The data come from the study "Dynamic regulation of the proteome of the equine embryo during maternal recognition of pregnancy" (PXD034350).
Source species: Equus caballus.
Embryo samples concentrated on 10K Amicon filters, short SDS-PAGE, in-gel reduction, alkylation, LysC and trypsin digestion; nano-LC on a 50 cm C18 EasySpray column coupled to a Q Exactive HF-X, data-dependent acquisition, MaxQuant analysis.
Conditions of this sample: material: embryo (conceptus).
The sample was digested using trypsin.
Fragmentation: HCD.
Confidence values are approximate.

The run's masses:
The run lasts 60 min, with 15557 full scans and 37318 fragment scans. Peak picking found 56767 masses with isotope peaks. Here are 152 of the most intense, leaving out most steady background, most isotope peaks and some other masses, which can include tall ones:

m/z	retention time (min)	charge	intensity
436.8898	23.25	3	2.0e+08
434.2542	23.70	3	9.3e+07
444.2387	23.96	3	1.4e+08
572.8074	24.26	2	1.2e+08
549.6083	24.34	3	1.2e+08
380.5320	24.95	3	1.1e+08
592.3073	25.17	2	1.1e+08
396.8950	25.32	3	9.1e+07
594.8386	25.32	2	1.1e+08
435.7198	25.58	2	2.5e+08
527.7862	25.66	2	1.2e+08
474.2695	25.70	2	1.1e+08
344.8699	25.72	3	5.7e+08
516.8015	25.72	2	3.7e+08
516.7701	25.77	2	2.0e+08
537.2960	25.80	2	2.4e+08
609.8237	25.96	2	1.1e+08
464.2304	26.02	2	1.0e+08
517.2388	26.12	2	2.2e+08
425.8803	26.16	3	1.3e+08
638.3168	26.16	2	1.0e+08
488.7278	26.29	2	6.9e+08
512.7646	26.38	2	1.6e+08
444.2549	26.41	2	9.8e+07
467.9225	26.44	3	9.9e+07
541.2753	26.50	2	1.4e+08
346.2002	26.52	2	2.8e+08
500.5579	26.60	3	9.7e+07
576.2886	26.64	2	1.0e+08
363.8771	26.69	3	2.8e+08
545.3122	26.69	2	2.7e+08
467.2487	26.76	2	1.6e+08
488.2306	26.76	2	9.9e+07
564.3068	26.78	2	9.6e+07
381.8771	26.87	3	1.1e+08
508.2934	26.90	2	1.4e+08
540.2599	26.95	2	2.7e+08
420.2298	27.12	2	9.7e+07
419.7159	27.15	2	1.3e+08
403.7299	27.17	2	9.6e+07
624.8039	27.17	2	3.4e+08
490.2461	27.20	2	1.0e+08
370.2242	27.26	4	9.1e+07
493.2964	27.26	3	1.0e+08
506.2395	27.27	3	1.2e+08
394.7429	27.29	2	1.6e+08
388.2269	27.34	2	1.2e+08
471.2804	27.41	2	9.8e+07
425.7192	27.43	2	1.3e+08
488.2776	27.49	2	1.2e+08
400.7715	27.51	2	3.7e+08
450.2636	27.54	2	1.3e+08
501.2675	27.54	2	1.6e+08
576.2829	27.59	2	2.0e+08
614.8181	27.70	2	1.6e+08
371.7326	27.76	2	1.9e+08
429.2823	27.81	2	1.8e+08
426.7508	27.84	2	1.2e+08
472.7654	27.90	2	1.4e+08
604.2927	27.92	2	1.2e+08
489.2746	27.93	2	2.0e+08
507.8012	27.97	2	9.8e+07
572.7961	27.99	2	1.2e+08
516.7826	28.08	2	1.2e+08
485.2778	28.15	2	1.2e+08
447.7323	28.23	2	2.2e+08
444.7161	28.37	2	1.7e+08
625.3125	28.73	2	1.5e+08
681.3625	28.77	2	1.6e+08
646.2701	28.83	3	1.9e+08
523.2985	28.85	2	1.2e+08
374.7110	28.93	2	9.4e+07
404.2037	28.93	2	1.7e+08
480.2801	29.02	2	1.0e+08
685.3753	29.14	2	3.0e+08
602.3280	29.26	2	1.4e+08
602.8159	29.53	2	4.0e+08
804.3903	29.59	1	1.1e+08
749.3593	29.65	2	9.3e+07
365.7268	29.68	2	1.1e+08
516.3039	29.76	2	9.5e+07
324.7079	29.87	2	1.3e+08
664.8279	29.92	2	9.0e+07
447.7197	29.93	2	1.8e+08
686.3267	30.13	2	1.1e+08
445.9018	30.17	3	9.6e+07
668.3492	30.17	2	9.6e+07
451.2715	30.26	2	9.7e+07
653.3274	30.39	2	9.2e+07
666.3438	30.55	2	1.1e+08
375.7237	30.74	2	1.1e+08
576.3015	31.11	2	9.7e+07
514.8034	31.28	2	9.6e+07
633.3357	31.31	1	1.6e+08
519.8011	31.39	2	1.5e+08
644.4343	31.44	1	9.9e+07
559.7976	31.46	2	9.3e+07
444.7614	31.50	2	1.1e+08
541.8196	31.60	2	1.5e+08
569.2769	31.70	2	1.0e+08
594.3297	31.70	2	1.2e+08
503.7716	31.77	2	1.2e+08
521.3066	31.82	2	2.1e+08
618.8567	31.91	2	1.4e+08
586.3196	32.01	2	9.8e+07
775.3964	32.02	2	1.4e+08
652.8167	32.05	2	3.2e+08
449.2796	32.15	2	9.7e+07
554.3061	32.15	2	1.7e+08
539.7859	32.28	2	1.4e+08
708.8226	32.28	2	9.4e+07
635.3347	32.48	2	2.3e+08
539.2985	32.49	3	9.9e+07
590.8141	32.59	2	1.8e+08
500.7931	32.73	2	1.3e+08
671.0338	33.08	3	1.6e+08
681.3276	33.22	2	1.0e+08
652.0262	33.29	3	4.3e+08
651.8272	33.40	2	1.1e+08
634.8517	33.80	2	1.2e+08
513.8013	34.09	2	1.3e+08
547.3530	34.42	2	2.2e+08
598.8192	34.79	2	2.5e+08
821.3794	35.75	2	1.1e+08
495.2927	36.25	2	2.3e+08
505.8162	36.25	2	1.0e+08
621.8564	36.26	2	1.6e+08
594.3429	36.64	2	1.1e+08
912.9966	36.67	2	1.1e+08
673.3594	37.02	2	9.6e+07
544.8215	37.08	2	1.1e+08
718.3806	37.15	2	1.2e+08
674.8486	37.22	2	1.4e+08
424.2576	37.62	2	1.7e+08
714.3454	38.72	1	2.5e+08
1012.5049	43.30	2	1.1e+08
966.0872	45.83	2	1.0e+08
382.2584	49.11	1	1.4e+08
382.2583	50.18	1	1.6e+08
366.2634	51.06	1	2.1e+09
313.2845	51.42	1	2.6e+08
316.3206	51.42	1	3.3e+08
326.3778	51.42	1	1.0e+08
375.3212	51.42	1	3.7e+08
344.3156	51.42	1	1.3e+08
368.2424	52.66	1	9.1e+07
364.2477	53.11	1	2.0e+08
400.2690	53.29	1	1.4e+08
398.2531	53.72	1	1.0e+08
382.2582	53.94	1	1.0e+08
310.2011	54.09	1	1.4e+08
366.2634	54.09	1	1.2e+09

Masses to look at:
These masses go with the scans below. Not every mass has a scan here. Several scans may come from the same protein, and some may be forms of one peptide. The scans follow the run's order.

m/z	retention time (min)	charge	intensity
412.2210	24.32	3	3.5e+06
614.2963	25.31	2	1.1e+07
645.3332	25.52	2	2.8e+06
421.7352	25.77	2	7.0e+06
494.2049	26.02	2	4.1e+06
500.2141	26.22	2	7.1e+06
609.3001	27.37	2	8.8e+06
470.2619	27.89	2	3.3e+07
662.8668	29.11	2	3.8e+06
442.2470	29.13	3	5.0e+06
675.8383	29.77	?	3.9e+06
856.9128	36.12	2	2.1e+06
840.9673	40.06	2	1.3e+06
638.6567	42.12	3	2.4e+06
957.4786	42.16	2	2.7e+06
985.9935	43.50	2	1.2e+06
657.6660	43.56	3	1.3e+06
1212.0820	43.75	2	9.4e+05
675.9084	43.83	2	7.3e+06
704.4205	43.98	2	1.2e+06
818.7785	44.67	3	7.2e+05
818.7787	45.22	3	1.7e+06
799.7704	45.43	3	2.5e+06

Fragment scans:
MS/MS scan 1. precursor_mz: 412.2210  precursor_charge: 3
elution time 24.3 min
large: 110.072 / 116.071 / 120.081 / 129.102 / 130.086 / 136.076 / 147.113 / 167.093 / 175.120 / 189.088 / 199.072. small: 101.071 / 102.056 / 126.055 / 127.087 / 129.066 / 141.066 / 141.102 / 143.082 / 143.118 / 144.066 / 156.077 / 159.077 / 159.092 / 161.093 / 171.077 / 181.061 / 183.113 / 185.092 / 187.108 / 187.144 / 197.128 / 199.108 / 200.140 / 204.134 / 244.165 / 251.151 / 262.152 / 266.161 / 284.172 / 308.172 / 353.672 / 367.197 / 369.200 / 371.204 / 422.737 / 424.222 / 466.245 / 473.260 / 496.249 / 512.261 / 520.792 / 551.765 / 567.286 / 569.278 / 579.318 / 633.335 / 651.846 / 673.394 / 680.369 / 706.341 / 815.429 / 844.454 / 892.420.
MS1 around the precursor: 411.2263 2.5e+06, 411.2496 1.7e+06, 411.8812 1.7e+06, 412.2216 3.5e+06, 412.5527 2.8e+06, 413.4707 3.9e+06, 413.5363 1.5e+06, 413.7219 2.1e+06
ID: FVNQLKGE[+57.0215]SR
P(correct): 15%
Could also be: FVNQLK[+57.0215]GESR (10%); TPGPAPLWPGGGK (5%)
From: MICOS complex subunit MIC60 (IMMT, F6R6Y0), if the peptide is right
Marked peaks for the leading candidate:
101.071,immonium Q
120.081,immonium F
175.120,y1+
262.152,y2+
633.335,y5+

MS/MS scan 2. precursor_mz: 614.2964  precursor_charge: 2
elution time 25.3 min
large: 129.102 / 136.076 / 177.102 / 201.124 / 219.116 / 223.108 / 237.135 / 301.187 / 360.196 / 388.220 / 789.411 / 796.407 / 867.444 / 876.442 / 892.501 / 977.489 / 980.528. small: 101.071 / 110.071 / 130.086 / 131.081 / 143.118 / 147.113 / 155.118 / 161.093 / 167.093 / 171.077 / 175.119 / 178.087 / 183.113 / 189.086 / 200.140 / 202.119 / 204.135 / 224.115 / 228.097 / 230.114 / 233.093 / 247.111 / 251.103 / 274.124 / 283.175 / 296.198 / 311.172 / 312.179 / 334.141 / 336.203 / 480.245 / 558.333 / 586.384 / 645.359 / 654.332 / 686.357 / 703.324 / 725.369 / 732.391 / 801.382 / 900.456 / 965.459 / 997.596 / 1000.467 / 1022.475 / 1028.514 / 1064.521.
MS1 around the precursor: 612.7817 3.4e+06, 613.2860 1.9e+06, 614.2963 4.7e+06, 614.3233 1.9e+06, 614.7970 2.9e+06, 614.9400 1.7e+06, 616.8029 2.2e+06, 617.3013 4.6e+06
ID: YSTSGSSGLSPGK
P(correct): 99%
From: MICOS complex subunit MIC60 (IMMT, F6R6Y0)
Marked peaks:
129.102,y1-H2O+
130.086,y1-NH3+
136.076,immonium Y
147.113,y1+
161.093,internal ST-CO
171.077,internal ST-H2O
183.113,internal LS-H2O
189.086,internal ST
201.124,internal LS
204.135,y2+
223.108,a2+
233.093,b2-H2O+
251.103,b2+
283.175,y3-H2O+
301.187,y3+
334.141,b3-H2O+
388.220,y4+
480.245,y11-H2O++
645.359,y7+
732.391,y8+
789.411,y9+
876.442,y10+
977.489,y11+
1064.521,y12+

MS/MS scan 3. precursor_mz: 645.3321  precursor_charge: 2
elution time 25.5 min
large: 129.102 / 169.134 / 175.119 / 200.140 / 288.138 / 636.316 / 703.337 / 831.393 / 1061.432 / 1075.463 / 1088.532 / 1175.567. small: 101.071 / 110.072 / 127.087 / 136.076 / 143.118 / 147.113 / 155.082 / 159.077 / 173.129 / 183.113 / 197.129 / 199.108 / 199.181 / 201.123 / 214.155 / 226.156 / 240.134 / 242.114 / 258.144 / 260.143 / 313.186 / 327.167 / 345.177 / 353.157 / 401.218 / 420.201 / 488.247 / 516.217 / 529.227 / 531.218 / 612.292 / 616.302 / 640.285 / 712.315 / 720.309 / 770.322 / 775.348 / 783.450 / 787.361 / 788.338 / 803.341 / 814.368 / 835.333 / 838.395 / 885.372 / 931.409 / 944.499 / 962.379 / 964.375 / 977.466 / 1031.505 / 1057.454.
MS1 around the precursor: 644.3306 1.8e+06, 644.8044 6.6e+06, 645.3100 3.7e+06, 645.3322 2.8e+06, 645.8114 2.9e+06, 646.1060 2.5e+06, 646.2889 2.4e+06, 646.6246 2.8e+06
ID: ISGSLQSQSPER at M+1
P(correct): 99%
From: Signal recognition particle subunit SRP72 (SRP72, A0A5F5Q168)
Marked peaks:
101.071,immonium Q
173.129,a2+
175.119,y1+
183.113,b2-H2O+
201.123,b2+
240.134,b3-H2O+
258.144,b3+
327.167,b4-H2O+
345.177,b4+
401.218,y3+
488.247,y4+
616.302,y5+
636.316,precursor-NH3++
703.337,y6+
814.368,y7-NH3+
831.393,y7+
1031.505,y9+
1088.532,y10+
1175.567,y11+

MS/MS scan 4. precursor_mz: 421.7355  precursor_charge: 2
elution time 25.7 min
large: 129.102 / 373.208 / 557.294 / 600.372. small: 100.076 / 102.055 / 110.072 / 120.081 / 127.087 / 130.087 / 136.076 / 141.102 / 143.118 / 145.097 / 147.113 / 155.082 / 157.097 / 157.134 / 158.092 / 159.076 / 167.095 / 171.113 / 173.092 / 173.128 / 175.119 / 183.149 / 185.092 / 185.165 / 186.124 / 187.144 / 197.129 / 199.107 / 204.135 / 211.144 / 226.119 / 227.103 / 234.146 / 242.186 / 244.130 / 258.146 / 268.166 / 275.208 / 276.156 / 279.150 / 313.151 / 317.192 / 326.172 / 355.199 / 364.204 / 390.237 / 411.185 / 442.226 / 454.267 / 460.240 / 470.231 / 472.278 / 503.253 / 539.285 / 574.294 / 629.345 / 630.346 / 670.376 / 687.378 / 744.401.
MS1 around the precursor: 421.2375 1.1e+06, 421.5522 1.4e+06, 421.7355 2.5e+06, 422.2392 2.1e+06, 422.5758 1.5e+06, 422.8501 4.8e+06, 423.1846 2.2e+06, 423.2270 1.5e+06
ID: ATLPSPEK
P(correct): 98%
From: Ubiquitin-like modifier-activating enzyme 1 (UBA1, A0A9L0SGW6)
Marked peaks:
102.055,immonium E
129.102,y1-H2O+
130.087,y1-NH3+
145.097,a2+
147.113,y1+
155.082,b2-H2O+
173.092,b2+
258.146,y2-H2O+
268.166,b3-H2O+
276.156,y2+
279.150,y5++
355.199,y3-H2O+
373.208,y3+
411.185,internal PSPE
442.226,y4-H2O+
460.240,y4+
539.285,y5-H2O+
557.294,y5+
670.376,y6+

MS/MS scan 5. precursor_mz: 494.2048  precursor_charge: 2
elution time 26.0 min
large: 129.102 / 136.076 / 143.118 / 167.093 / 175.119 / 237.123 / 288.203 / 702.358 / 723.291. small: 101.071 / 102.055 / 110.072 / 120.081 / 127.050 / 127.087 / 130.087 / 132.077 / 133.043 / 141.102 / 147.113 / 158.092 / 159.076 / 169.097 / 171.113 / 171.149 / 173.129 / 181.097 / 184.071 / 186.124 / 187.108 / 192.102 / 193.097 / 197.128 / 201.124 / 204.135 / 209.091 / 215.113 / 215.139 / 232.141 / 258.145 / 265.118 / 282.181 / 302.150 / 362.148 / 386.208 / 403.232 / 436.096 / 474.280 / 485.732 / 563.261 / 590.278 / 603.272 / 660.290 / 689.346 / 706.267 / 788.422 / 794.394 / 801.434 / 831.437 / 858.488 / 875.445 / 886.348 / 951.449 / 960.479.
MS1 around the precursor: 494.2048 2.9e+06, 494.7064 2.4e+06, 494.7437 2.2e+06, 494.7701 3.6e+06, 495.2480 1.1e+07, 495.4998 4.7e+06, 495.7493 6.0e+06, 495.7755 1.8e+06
ID: TYC[+57.0215]C[+57.0215]DLR
P(correct): 99%
From: Mitochondrial carrier homolog 2 (A0A9R1SS99)
Marked peaks:
133.043,immonium C(cam)
136.076,immonium Y
158.092,y1-NH3+
175.119,y1+
237.123,a2+
265.118,b2+
288.203,y2+
362.148,y5++
386.208,y3-NH3+
403.232,y3+
436.096,internal C[+57.0215]C[+57.0215]D
563.261,y4+
706.267,y5-NH3+
723.291,y5+
886.348,y6+

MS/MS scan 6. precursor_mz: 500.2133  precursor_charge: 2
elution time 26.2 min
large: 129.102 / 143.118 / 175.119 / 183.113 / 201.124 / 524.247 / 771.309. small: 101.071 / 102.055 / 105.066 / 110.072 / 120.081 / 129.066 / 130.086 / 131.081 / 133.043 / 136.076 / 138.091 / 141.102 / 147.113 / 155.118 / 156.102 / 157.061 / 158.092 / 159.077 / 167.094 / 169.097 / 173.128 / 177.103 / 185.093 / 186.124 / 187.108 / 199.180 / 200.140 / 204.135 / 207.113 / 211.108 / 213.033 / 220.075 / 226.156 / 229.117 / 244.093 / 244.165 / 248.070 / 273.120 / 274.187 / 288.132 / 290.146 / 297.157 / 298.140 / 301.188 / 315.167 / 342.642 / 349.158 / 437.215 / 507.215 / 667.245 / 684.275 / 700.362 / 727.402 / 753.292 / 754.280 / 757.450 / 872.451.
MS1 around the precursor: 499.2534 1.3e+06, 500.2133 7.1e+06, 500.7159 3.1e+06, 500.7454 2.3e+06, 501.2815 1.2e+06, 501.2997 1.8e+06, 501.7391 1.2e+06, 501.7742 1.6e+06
ID: EVSC[+57.0215]SFDR
P(correct): 98%
From: Mitochondrial carrier homolog 2 (A0A9R1SS99)
Marked peaks:
102.055,a1+
120.081,immonium F
133.043,immonium C(cam)
158.092,y1-NH3+
169.097,internal VS-H2O
175.119,y1+
187.108,internal VS
201.124,a2+
211.108,b2-H2O+
220.075,internal SC[+57.0215]-CO
229.117,b2+
248.070,internal SC[+57.0215]
273.120,y2-NH3+
290.146,y2+
298.140,b3-H2O+
342.642,y5++
437.215,y3+
507.215,y4-NH3+
524.247,y4+
667.245,y5-NH3+
684.275,y5+
753.292,y6-H2O+
754.280,y6-NH3+
771.309,y6+

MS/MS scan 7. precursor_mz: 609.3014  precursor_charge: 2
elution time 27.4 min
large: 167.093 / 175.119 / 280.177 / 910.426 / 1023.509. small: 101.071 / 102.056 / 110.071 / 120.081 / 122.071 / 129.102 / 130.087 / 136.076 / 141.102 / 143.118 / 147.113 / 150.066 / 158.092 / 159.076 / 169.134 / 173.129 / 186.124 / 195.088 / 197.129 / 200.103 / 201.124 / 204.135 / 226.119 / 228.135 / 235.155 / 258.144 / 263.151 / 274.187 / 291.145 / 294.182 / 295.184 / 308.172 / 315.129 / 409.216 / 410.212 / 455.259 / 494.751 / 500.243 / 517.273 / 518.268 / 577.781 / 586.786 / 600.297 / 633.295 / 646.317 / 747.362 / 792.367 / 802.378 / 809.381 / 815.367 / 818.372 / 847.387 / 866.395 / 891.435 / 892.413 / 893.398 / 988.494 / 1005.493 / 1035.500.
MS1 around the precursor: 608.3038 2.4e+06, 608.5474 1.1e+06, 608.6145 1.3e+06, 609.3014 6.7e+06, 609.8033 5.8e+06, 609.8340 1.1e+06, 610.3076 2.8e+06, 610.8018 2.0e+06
ID: H[+57.0215]LTYENVER
P(correct): 80%
Could also be: [+57.0215]-HLTYENVER (10%)
The site of the modification is ambiguous.
From: small monomeric GTPase (RAB11A, K9KCI9)
Marked peaks for the leading candidate:
102.056,immonium E
110.071,immonium H
136.076,immonium Y
158.092,y1-NH3+
167.093,a1+
175.119,y1+
280.177,a2+
308.172,b2+
409.216,b3+
500.243,y4-NH3+
517.273,y4+
600.297,precursor-H2O++
646.317,y5+
809.381,y6+
815.367,b6+
892.413,y7-H2O+
893.398,y7-NH3+
910.426,y7+
1005.493,y8-H2O+
1023.509,y8+

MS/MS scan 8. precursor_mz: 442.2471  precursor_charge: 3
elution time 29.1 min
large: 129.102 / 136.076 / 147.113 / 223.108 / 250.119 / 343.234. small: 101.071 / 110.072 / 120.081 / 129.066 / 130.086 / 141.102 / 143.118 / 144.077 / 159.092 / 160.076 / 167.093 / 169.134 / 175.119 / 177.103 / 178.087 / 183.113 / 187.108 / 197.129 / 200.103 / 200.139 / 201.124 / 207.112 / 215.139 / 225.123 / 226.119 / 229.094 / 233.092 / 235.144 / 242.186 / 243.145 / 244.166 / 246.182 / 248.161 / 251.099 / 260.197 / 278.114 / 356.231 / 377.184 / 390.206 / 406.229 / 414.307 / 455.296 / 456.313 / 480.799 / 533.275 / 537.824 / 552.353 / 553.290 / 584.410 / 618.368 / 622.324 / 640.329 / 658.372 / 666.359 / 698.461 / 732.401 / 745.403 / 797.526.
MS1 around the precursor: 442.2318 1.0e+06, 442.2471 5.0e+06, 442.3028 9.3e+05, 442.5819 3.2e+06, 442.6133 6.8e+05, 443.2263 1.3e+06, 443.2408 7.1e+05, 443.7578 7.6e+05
ID: SYNYVNKLPVK
P(correct): 99%
From: NPC intracellular cholesterol transporter 2 (NPC2, F7CIW5)
Marked peaks:
129.102,y1-H2O+
130.086,y1-NH3+
136.076,immonium Y
147.113,y1+
169.134,internal PV-CO
197.129,internal PV
223.108,a2+
233.092,b2-H2O+
242.186,internal KL
243.145,internal NK
246.182,y2+
250.119,internal YN-CO
251.099,b2+
278.114,internal YN
343.234,y3+
356.231,internal NKL
377.184,internal NYV
455.296,internal VNKL
456.313,y4+
480.799,y8++
537.824,y9++
584.410,y5+
698.461,y6+
797.526,y7+

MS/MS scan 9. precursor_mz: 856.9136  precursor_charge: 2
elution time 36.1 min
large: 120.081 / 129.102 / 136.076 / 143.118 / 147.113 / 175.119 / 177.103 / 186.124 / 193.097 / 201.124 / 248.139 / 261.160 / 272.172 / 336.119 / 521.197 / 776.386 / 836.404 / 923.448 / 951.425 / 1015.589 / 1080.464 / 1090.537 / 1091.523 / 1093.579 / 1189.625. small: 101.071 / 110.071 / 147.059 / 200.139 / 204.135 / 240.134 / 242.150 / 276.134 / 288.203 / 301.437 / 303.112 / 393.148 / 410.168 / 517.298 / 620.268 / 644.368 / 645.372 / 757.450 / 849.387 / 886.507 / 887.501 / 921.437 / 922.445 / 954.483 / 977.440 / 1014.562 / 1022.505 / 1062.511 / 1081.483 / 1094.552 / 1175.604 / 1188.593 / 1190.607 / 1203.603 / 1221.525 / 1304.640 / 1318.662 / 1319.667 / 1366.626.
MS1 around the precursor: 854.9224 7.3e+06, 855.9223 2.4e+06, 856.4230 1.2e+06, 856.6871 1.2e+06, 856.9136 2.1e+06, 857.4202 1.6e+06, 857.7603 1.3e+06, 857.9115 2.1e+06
ID: [+57.0215]-YDGQVAVFGSDLQEK
P(correct): 70%
Could also be: YD[+57.0215]GQVAVFGSDLQEK (5%)
The site of the modification is ambiguous.
From: Ubiquitin-like modifier-activating enzyme 1 (UBA1, A0A9L0SGW6), if the peptide is right
Marked peaks for the leading candidate:
101.071,immonium Q
120.081,immonium F
129.102,y1-H2O+
136.076,immonium Y
147.113,y1+
193.097,a1+
336.119,b2+
393.148,b3+
517.298,y4+
521.197,b4+
620.268,b5+
776.386,y7+
923.448,y8+
977.440,b9-NH3+
1022.505,y9+
1081.483,b10+
1175.604,y11-NH3+

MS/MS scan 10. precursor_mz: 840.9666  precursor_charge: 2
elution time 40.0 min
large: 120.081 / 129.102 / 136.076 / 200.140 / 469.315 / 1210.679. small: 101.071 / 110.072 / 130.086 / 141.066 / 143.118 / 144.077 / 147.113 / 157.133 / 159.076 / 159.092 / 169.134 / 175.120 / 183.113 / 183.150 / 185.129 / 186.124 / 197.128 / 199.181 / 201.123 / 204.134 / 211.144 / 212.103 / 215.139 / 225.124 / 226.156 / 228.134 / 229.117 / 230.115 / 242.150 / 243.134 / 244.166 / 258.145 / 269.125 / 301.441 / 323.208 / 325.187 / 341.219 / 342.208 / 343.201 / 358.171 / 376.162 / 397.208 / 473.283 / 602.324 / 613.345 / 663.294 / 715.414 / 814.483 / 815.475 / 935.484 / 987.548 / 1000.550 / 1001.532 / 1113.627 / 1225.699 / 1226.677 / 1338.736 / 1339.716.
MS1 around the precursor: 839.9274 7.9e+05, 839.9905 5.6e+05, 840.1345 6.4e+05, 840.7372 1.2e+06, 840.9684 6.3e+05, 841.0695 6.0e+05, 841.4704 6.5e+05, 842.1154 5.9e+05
ID: LAGTQPLE[+57.0215]VLEAVQR
P(correct): 90%
From: Ubiquitin-like modifier-activating enzyme 1 (UBA1, A0A9L0SGW6)
Marked peaks:
101.071,immonium Q
157.133,a2+
175.120,y1+
185.129,b2+
212.103,internal AGT-H2O
230.115,internal AGT
242.150,b3+
325.187,b4-H2O+
343.201,b4+
358.171,internal AGTQ
397.208,internal PLE[+57.0215]
473.283,y4+
602.324,y5+
715.414,y6+
814.483,y7+
1000.550,y8+
1113.627,y9+
1210.679,y10+
1338.736,y11+

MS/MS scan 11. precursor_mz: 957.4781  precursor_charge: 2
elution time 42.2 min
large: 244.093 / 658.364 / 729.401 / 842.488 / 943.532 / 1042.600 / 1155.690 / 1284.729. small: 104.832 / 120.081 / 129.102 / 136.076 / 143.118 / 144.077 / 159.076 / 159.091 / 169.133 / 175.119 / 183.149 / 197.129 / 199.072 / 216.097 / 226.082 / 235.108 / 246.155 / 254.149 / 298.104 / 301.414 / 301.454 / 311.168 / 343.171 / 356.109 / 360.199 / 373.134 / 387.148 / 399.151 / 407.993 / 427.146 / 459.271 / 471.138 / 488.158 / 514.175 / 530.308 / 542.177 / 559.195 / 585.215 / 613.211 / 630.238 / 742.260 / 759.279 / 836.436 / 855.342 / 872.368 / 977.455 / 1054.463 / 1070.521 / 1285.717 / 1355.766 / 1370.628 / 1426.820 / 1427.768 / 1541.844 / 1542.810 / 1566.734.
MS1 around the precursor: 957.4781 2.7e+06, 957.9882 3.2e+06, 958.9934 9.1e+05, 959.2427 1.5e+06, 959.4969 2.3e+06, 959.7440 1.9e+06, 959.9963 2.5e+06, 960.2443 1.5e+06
ID: NEEDAAELVTLAQAVNAR
P(correct): 99%
From: Ubiquitin-like modifier-activating enzyme 1 (UBA1, A0A9L0SGW6)
Marked peaks:
175.119,y1+
216.097,a2+
226.082,b2-H2O+
244.093,b2+
246.155,y2+
343.171,y3-NH3+
356.109,b3-NH3+
360.199,y3+
373.134,b3+
387.148,internal EDAA
459.271,y4+
471.138,b4-NH3+
488.158,b4+
530.308,y5+
542.177,b5-NH3+
559.195,b5+
613.211,b6-NH3+
630.238,b6+
658.364,y6+
729.401,y7+
742.260,b7-NH3+
759.279,b7+
842.488,y8+
855.342,b8-NH3+
872.368,b8+
943.532,y9+
1042.600,y10+
1054.463,b10-H2O+
1155.690,y11+
1284.729,y12+
1355.766,y13+
1426.820,y14+
1541.844,y15+

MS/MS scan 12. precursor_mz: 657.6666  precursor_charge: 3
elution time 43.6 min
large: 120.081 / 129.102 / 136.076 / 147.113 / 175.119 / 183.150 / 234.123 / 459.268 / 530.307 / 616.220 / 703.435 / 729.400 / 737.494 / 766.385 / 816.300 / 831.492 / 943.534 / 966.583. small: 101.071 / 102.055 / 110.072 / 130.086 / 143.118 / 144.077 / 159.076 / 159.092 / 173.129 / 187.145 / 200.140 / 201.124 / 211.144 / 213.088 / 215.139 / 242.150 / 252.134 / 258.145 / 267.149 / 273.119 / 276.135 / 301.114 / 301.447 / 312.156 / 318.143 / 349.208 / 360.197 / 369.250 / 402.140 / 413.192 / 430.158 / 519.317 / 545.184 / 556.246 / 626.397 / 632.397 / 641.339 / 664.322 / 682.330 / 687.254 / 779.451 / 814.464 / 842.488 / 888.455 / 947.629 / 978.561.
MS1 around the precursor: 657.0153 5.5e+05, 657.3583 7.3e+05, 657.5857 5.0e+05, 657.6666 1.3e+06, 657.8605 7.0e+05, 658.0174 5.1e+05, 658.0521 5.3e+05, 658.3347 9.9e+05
Compared with scan 11, this peptide measures about 57.04 Da heavier. Recurring here: that scan's y1+, y3+, y4+, y5+, y7+, y8+ and y9+. Moved by the same mass: scan 11's b4+ to 545.184, b5+ to 616.220, b7+ to 816.300.
ID: [+57.0215]-NEEDAAELVTLAQAVNAR
P(correct): 60%
Could also be: NE[+57.0215]EDAAELVTLAQAVNAR (10%)
The site of the modification is ambiguous.
From: Ubiquitin-like modifier-activating enzyme 1 (UBA1, A0A9L0SGW6), if the peptide is right
Marked peaks for the leading candidate:
101.071,immonium Q
102.055,immonium E
144.077,a1+
175.119,y1+
273.119,a2+
301.114,b2+
360.197,y3+
430.158,b3+
459.268,y4+
530.307,y5+
545.184,b4+
616.220,b5+
641.339,y6-NH3+
687.254,b6+
729.400,y7+
816.300,b7+
842.488,y8+
943.534,y9+

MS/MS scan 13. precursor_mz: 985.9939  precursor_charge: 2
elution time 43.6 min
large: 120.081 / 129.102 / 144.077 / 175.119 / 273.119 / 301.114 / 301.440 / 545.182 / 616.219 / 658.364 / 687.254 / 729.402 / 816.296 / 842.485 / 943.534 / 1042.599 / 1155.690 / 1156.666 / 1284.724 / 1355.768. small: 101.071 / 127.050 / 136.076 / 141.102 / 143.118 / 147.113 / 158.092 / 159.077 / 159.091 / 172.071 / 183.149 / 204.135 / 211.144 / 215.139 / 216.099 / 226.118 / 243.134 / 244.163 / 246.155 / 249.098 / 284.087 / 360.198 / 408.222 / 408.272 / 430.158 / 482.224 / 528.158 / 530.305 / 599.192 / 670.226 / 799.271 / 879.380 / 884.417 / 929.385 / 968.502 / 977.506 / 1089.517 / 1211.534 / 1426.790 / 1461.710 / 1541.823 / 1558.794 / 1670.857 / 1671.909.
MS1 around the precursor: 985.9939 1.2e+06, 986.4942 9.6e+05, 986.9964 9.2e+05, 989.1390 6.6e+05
ID: NE[+57.0215]EDAAELVTLAQAVNAR
P(correct): 45%
Could also be: [+57.0215]-NEEDAAELVTLAQAVNAR (30%)
The site of the modification is ambiguous.
From: Ubiquitin-like modifier-activating enzyme 1 (UBA1, A0A9L0SGW6), if the peptide is right
Marked peaks for the leading candidate:
101.071,immonium Q
158.092,y1-NH3+
175.119,y1+
215.139,internal TL
243.134,internal EL
246.155,y2+
273.119,a2+
284.087,b2-NH3+
301.114,b2+
360.198,y3+
430.158,b3+
528.158,b4-NH3+
530.305,y5+
545.182,b4+
599.192,b5-NH3+
616.219,b5+
658.364,y6+
670.226,b6-NH3+
687.254,b6+
729.402,y7+
799.271,b7-NH3+
816.296,b7+
842.485,y8+
929.385,b8+
943.534,y9+
1042.599,y10+
1155.690,y11+
1284.724,y12+
1355.768,y13+
1426.790,y14+
1541.823,y15+
1670.857,y16+

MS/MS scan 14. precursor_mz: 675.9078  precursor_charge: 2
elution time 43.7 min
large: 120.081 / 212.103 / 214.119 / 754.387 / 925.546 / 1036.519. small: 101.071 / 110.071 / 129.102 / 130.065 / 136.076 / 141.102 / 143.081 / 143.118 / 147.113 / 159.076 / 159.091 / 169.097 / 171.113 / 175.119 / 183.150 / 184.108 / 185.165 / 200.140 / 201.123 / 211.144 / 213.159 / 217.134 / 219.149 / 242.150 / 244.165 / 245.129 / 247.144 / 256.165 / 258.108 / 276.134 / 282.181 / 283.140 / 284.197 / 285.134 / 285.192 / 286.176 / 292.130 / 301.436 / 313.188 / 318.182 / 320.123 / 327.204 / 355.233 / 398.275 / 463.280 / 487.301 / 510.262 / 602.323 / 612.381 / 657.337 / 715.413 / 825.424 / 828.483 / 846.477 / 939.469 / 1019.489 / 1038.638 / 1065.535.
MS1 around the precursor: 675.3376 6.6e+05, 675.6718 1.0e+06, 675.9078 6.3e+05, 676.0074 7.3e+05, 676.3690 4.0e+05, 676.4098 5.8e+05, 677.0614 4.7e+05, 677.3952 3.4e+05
ID: AAAVLPILDLAQR
P(correct): 99%
From: NADH dehydrogenase [ubiquinone] flavoprotein 2, mitochondrial (NDUFV2, A0A9L0RXB1)
Marked peaks:
101.071,immonium Q
143.081,b2+
175.119,y1+
214.119,b3+
242.150,internal AAV
284.197,internal AVL
285.192,a4+
313.188,b4+
355.233,internal AAVL
463.280,y8++
487.301,y4+
602.323,y5+
715.413,y6+
828.483,y7+
925.546,y8+
1038.638,y9+

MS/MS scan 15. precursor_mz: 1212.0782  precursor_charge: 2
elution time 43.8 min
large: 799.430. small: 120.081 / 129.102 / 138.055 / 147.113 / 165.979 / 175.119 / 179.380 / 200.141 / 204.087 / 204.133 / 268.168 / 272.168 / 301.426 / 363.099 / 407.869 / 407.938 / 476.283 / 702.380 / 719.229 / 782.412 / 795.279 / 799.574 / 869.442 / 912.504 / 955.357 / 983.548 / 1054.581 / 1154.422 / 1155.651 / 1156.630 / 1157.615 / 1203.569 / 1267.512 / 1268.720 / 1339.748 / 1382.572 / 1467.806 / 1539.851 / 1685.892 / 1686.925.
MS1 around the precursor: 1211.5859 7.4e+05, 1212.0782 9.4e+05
ID: ASC[+57.0215]SDSEFAQALTAAIPPESLTR at M+1
P(correct): 99%
From: MICOS complex subunit MIC60 (IMMT, F6R6Y0)
Marked peaks:
120.081,immonium F
175.119,y1+
476.283,y4+
702.380,y6+
719.229,b7-H2O+
782.412,y7-NH3+
799.430,y7+
912.504,y8+
955.357,b9+
983.548,y9+
1054.581,y10+
1154.422,b11+
1155.651,y11+
1267.512,b12+
1268.720,y12+
1339.748,y13+
1467.806,y14+
1685.892,y16+

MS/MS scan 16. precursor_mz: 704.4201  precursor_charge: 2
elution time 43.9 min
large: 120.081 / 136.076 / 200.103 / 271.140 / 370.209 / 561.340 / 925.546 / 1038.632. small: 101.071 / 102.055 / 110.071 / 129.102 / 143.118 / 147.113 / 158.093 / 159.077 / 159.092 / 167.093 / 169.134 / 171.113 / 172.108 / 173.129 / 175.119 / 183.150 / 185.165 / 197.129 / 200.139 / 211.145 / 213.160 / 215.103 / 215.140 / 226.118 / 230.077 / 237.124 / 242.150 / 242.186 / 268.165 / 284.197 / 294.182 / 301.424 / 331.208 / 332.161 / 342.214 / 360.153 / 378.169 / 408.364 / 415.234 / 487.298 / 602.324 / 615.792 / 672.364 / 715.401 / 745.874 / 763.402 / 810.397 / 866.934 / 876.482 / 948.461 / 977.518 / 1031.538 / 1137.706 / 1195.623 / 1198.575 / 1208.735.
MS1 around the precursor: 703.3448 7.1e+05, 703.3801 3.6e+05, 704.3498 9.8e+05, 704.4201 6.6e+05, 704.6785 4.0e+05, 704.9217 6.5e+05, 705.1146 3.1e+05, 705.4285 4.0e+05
Relative to scan 14, the neutral mass is about 57.02 Da heavier. Recurring here: scan 14's y1+, y4+, y5+, y8+ and y9+. Shifted by that mass: that scan's b2+ to 200.103, b3+ to 271.140, b4+ to 370.209.
ID: [+57.0215]-AAAVLPILDLAQR
P(correct): 70%
From: NADH dehydrogenase [ubiquinone] flavoprotein 2, mitochondrial (NDUFV2, A0A9L0RXB1), if the peptide is right
Marked peaks:
101.071,a1+
143.118,internal AV-CO
158.093,y1-NH3+
171.113,internal AV
172.108,a2+
175.119,y1+
183.150,internal LP-CO
185.165,internal VL-CO
200.103,b2+
211.145,internal LP
213.160,internal VL
242.150,internal AAV
271.140,b3+
284.197,internal AVL
342.214,a4+
370.209,b4+
487.298,y4+
602.324,y5+
925.546,y8+
1038.632,y9+
1137.706,y10+
1208.735,y11+

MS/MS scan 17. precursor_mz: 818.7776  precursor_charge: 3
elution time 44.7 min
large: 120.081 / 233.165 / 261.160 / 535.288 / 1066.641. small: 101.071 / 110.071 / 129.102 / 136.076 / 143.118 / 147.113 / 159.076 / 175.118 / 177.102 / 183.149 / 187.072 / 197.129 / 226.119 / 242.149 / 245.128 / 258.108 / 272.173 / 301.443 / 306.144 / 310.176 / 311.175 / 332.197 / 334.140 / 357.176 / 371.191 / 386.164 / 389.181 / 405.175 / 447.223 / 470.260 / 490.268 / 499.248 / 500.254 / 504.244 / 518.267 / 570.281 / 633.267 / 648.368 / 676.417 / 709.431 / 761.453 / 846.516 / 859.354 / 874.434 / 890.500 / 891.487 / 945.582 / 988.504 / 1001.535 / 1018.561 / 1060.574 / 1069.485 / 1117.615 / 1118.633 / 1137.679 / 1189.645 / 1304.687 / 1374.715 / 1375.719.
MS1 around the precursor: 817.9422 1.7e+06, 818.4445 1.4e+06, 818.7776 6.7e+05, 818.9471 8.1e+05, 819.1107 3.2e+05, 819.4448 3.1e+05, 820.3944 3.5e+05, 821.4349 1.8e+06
ID: AVVHGIVLGVPVPFPIPEPD[+57.0215]GC[+57.0215]K
P(correct): 35%
From: NPC intracellular cholesterol transporter 2 (NPC2, F7CIW5), if the peptide is right
Marked peaks:
110.071,immonium H
120.081,immonium F
129.102,y1-H2O+
143.118,a2+
147.113,y1+
633.267,y5+
676.417,b7+
846.516,b9+
859.354,y7+
945.582,b10+
1069.485,y9+

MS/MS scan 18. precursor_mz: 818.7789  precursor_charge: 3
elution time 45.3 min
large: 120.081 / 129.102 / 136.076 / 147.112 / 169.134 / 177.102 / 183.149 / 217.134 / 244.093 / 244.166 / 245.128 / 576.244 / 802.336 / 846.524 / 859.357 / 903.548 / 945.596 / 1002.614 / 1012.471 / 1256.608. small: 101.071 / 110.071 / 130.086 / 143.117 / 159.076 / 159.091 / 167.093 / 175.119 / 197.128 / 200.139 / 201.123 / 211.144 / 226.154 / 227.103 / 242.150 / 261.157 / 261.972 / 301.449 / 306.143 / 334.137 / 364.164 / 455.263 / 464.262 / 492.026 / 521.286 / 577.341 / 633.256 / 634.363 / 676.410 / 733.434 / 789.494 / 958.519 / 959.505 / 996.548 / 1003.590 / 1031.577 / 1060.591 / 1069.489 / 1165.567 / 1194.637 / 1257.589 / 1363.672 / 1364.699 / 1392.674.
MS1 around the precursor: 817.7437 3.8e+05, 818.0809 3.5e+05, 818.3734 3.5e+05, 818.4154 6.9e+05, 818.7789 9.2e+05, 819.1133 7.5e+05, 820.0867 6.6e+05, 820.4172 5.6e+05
ID: AVVH[+57.0215]GIVLGVPVPFPIPEPDGC[+57.0215]K
P(correct): 55%
Could also be: [+57.0215]-AVVHGIVLGVPVPFPIPEPDGC[+57.0215]K (10%)
The site of the modification is ambiguous.
From: NPC intracellular cholesterol transporter 2 (NPC2, F7CIW5), if the peptide is right
Marked peaks for the leading candidate:
110.071,immonium H
120.081,immonium F
129.102,y1-H2O+
130.086,y1-NH3+
143.117,a2+
147.112,y1+
364.164,y3+
455.263,internal PFPI
464.262,b4+
521.286,b5+
576.244,y5+
634.363,b6+
733.434,b7+
802.336,y7+
846.524,b8+
903.548,b9+
958.519,y18-H2O++
1002.614,b10+
1012.471,y9+
1256.608,y11+

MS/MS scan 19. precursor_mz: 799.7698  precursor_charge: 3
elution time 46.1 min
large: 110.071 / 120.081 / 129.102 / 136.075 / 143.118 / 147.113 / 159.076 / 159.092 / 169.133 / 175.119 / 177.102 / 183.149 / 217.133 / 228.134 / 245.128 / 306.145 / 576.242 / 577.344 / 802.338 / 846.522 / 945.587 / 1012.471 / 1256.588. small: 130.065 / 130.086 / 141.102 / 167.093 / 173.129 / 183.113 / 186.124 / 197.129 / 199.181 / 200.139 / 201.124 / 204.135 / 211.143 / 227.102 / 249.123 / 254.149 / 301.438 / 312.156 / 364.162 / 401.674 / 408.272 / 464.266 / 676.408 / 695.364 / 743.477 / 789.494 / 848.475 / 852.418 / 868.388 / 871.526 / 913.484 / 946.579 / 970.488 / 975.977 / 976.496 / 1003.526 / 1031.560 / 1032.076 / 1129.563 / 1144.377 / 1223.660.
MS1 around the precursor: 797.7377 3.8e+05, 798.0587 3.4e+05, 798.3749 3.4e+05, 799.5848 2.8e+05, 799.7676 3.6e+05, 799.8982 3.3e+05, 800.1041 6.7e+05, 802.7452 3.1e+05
ID: AVVHGIVLGVPVPFPIPEPDGC[+57.0215]K
P(correct): 99%
From: NPC intracellular cholesterol transporter 2 (NPC2, F7CIW5)
Marked peaks:
110.071,immonium H
120.081,immonium F
129.102,y1-H2O+
130.086,y1-NH3+
143.118,a2+
147.113,y1+
254.149,internal GVP
364.162,y3+
401.674,y7++
464.266,b5+
576.242,y5+
577.344,b6+
676.408,b7+
789.494,b8+
802.338,y7+
846.522,b9+
945.587,b10+
1012.471,y9+
1256.588,y11+

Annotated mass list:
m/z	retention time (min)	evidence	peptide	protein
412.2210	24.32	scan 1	FVNQLKGE[+57.0215]SR (only a guess)	IMMT, if the peptide is right
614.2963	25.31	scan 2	YSTSGSSGLSPGK	IMMT
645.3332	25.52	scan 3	ISGSLQSQSPER at M+1	SRP72
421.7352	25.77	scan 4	ATLPSPEK	UBA1
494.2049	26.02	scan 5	TYC[+57.0215]C[+57.0215]DLR	Mitochondrial carrier homolog 2 (A0A9R1SS99)
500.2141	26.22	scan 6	EVSC[+57.0215]SFDR	Mitochondrial carrier homolog 2 (A0A9R1SS99)
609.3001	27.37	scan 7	H[+57.0215]LTYENVER (site uncertain)	RAB11A
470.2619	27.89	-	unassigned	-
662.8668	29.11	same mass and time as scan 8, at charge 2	SYNYVNKLPVK	NPC2
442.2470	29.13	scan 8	SYNYVNKLPVK	NPC2
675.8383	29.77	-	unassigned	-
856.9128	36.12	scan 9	[+57.0215]-YDGQVAVFGSDLQEK (uncertain)	UBA1, if the peptide is right
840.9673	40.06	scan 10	LAGTQPLE[+57.0215]VLEAVQR	UBA1
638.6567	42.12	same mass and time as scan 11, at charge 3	NEEDAAELVTLAQAVNAR	UBA1
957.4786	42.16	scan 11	NEEDAAELVTLAQAVNAR	UBA1
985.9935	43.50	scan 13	NE[+57.0215]EDAAELVTLAQAVNAR (only a guess)	UBA1, if the peptide is right
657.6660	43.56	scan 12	[+57.0215]-NEEDAAELVTLAQAVNAR (uncertain)	UBA1, if the peptide is right
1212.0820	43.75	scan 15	ASC[+57.0215]SDSEFAQALTAAIPPESLTR at M+1	IMMT
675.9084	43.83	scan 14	AAAVLPILDLAQR	NDUFV2
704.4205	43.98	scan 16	[+57.0215]-AAAVLPILDLAQR (uncertain)	NDUFV2, if the peptide is right
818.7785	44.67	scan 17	AVVHGIVLGVPVPFPIPEPD[+57.0215]GC[+57.0215]K (only a guess)	NPC2, if the peptide is right
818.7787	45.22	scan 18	AVVH[+57.0215]GIVLGVPVPFPIPEPDGC[+57.0215]K (uncertain)	NPC2, if the peptide is right
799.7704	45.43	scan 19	AVVHGIVLGVPVPFPIPEPDGC[+57.0215]K	NPC2

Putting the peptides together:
- Scans 2 and 15: 2 peptides of MICOS complex subunit MIC60 (IMMT, F6R6Y0). These scans cover residues 33-45 and 599-621 of its 756 residues. Scan 1 may belong here too.
- Scans 4, 10 and 11: 3 peptides of Ubiquitin-like modifier-activating enzyme 1 (UBA1, A0A9L0SGW6). These scans cover residues 311-328, 639-653 and 791-798 of its 1018 residues. Scans 9, 12 and 13 may belong here too.
- Scans 5 and 6: 2 peptides of Mitochondrial carrier homolog 2 (A0A9R1SS99). These scans cover residues 112-119 and 294-300 of its 303 residues.
- Scans 8 and 19: 2 peptides of NPC intracellular cholesterol transporter 2 (NPC2, F7CIW5). These scans cover residues 72-94 and 106-116 of its 172 residues. Scans 17 and 18 may belong here too.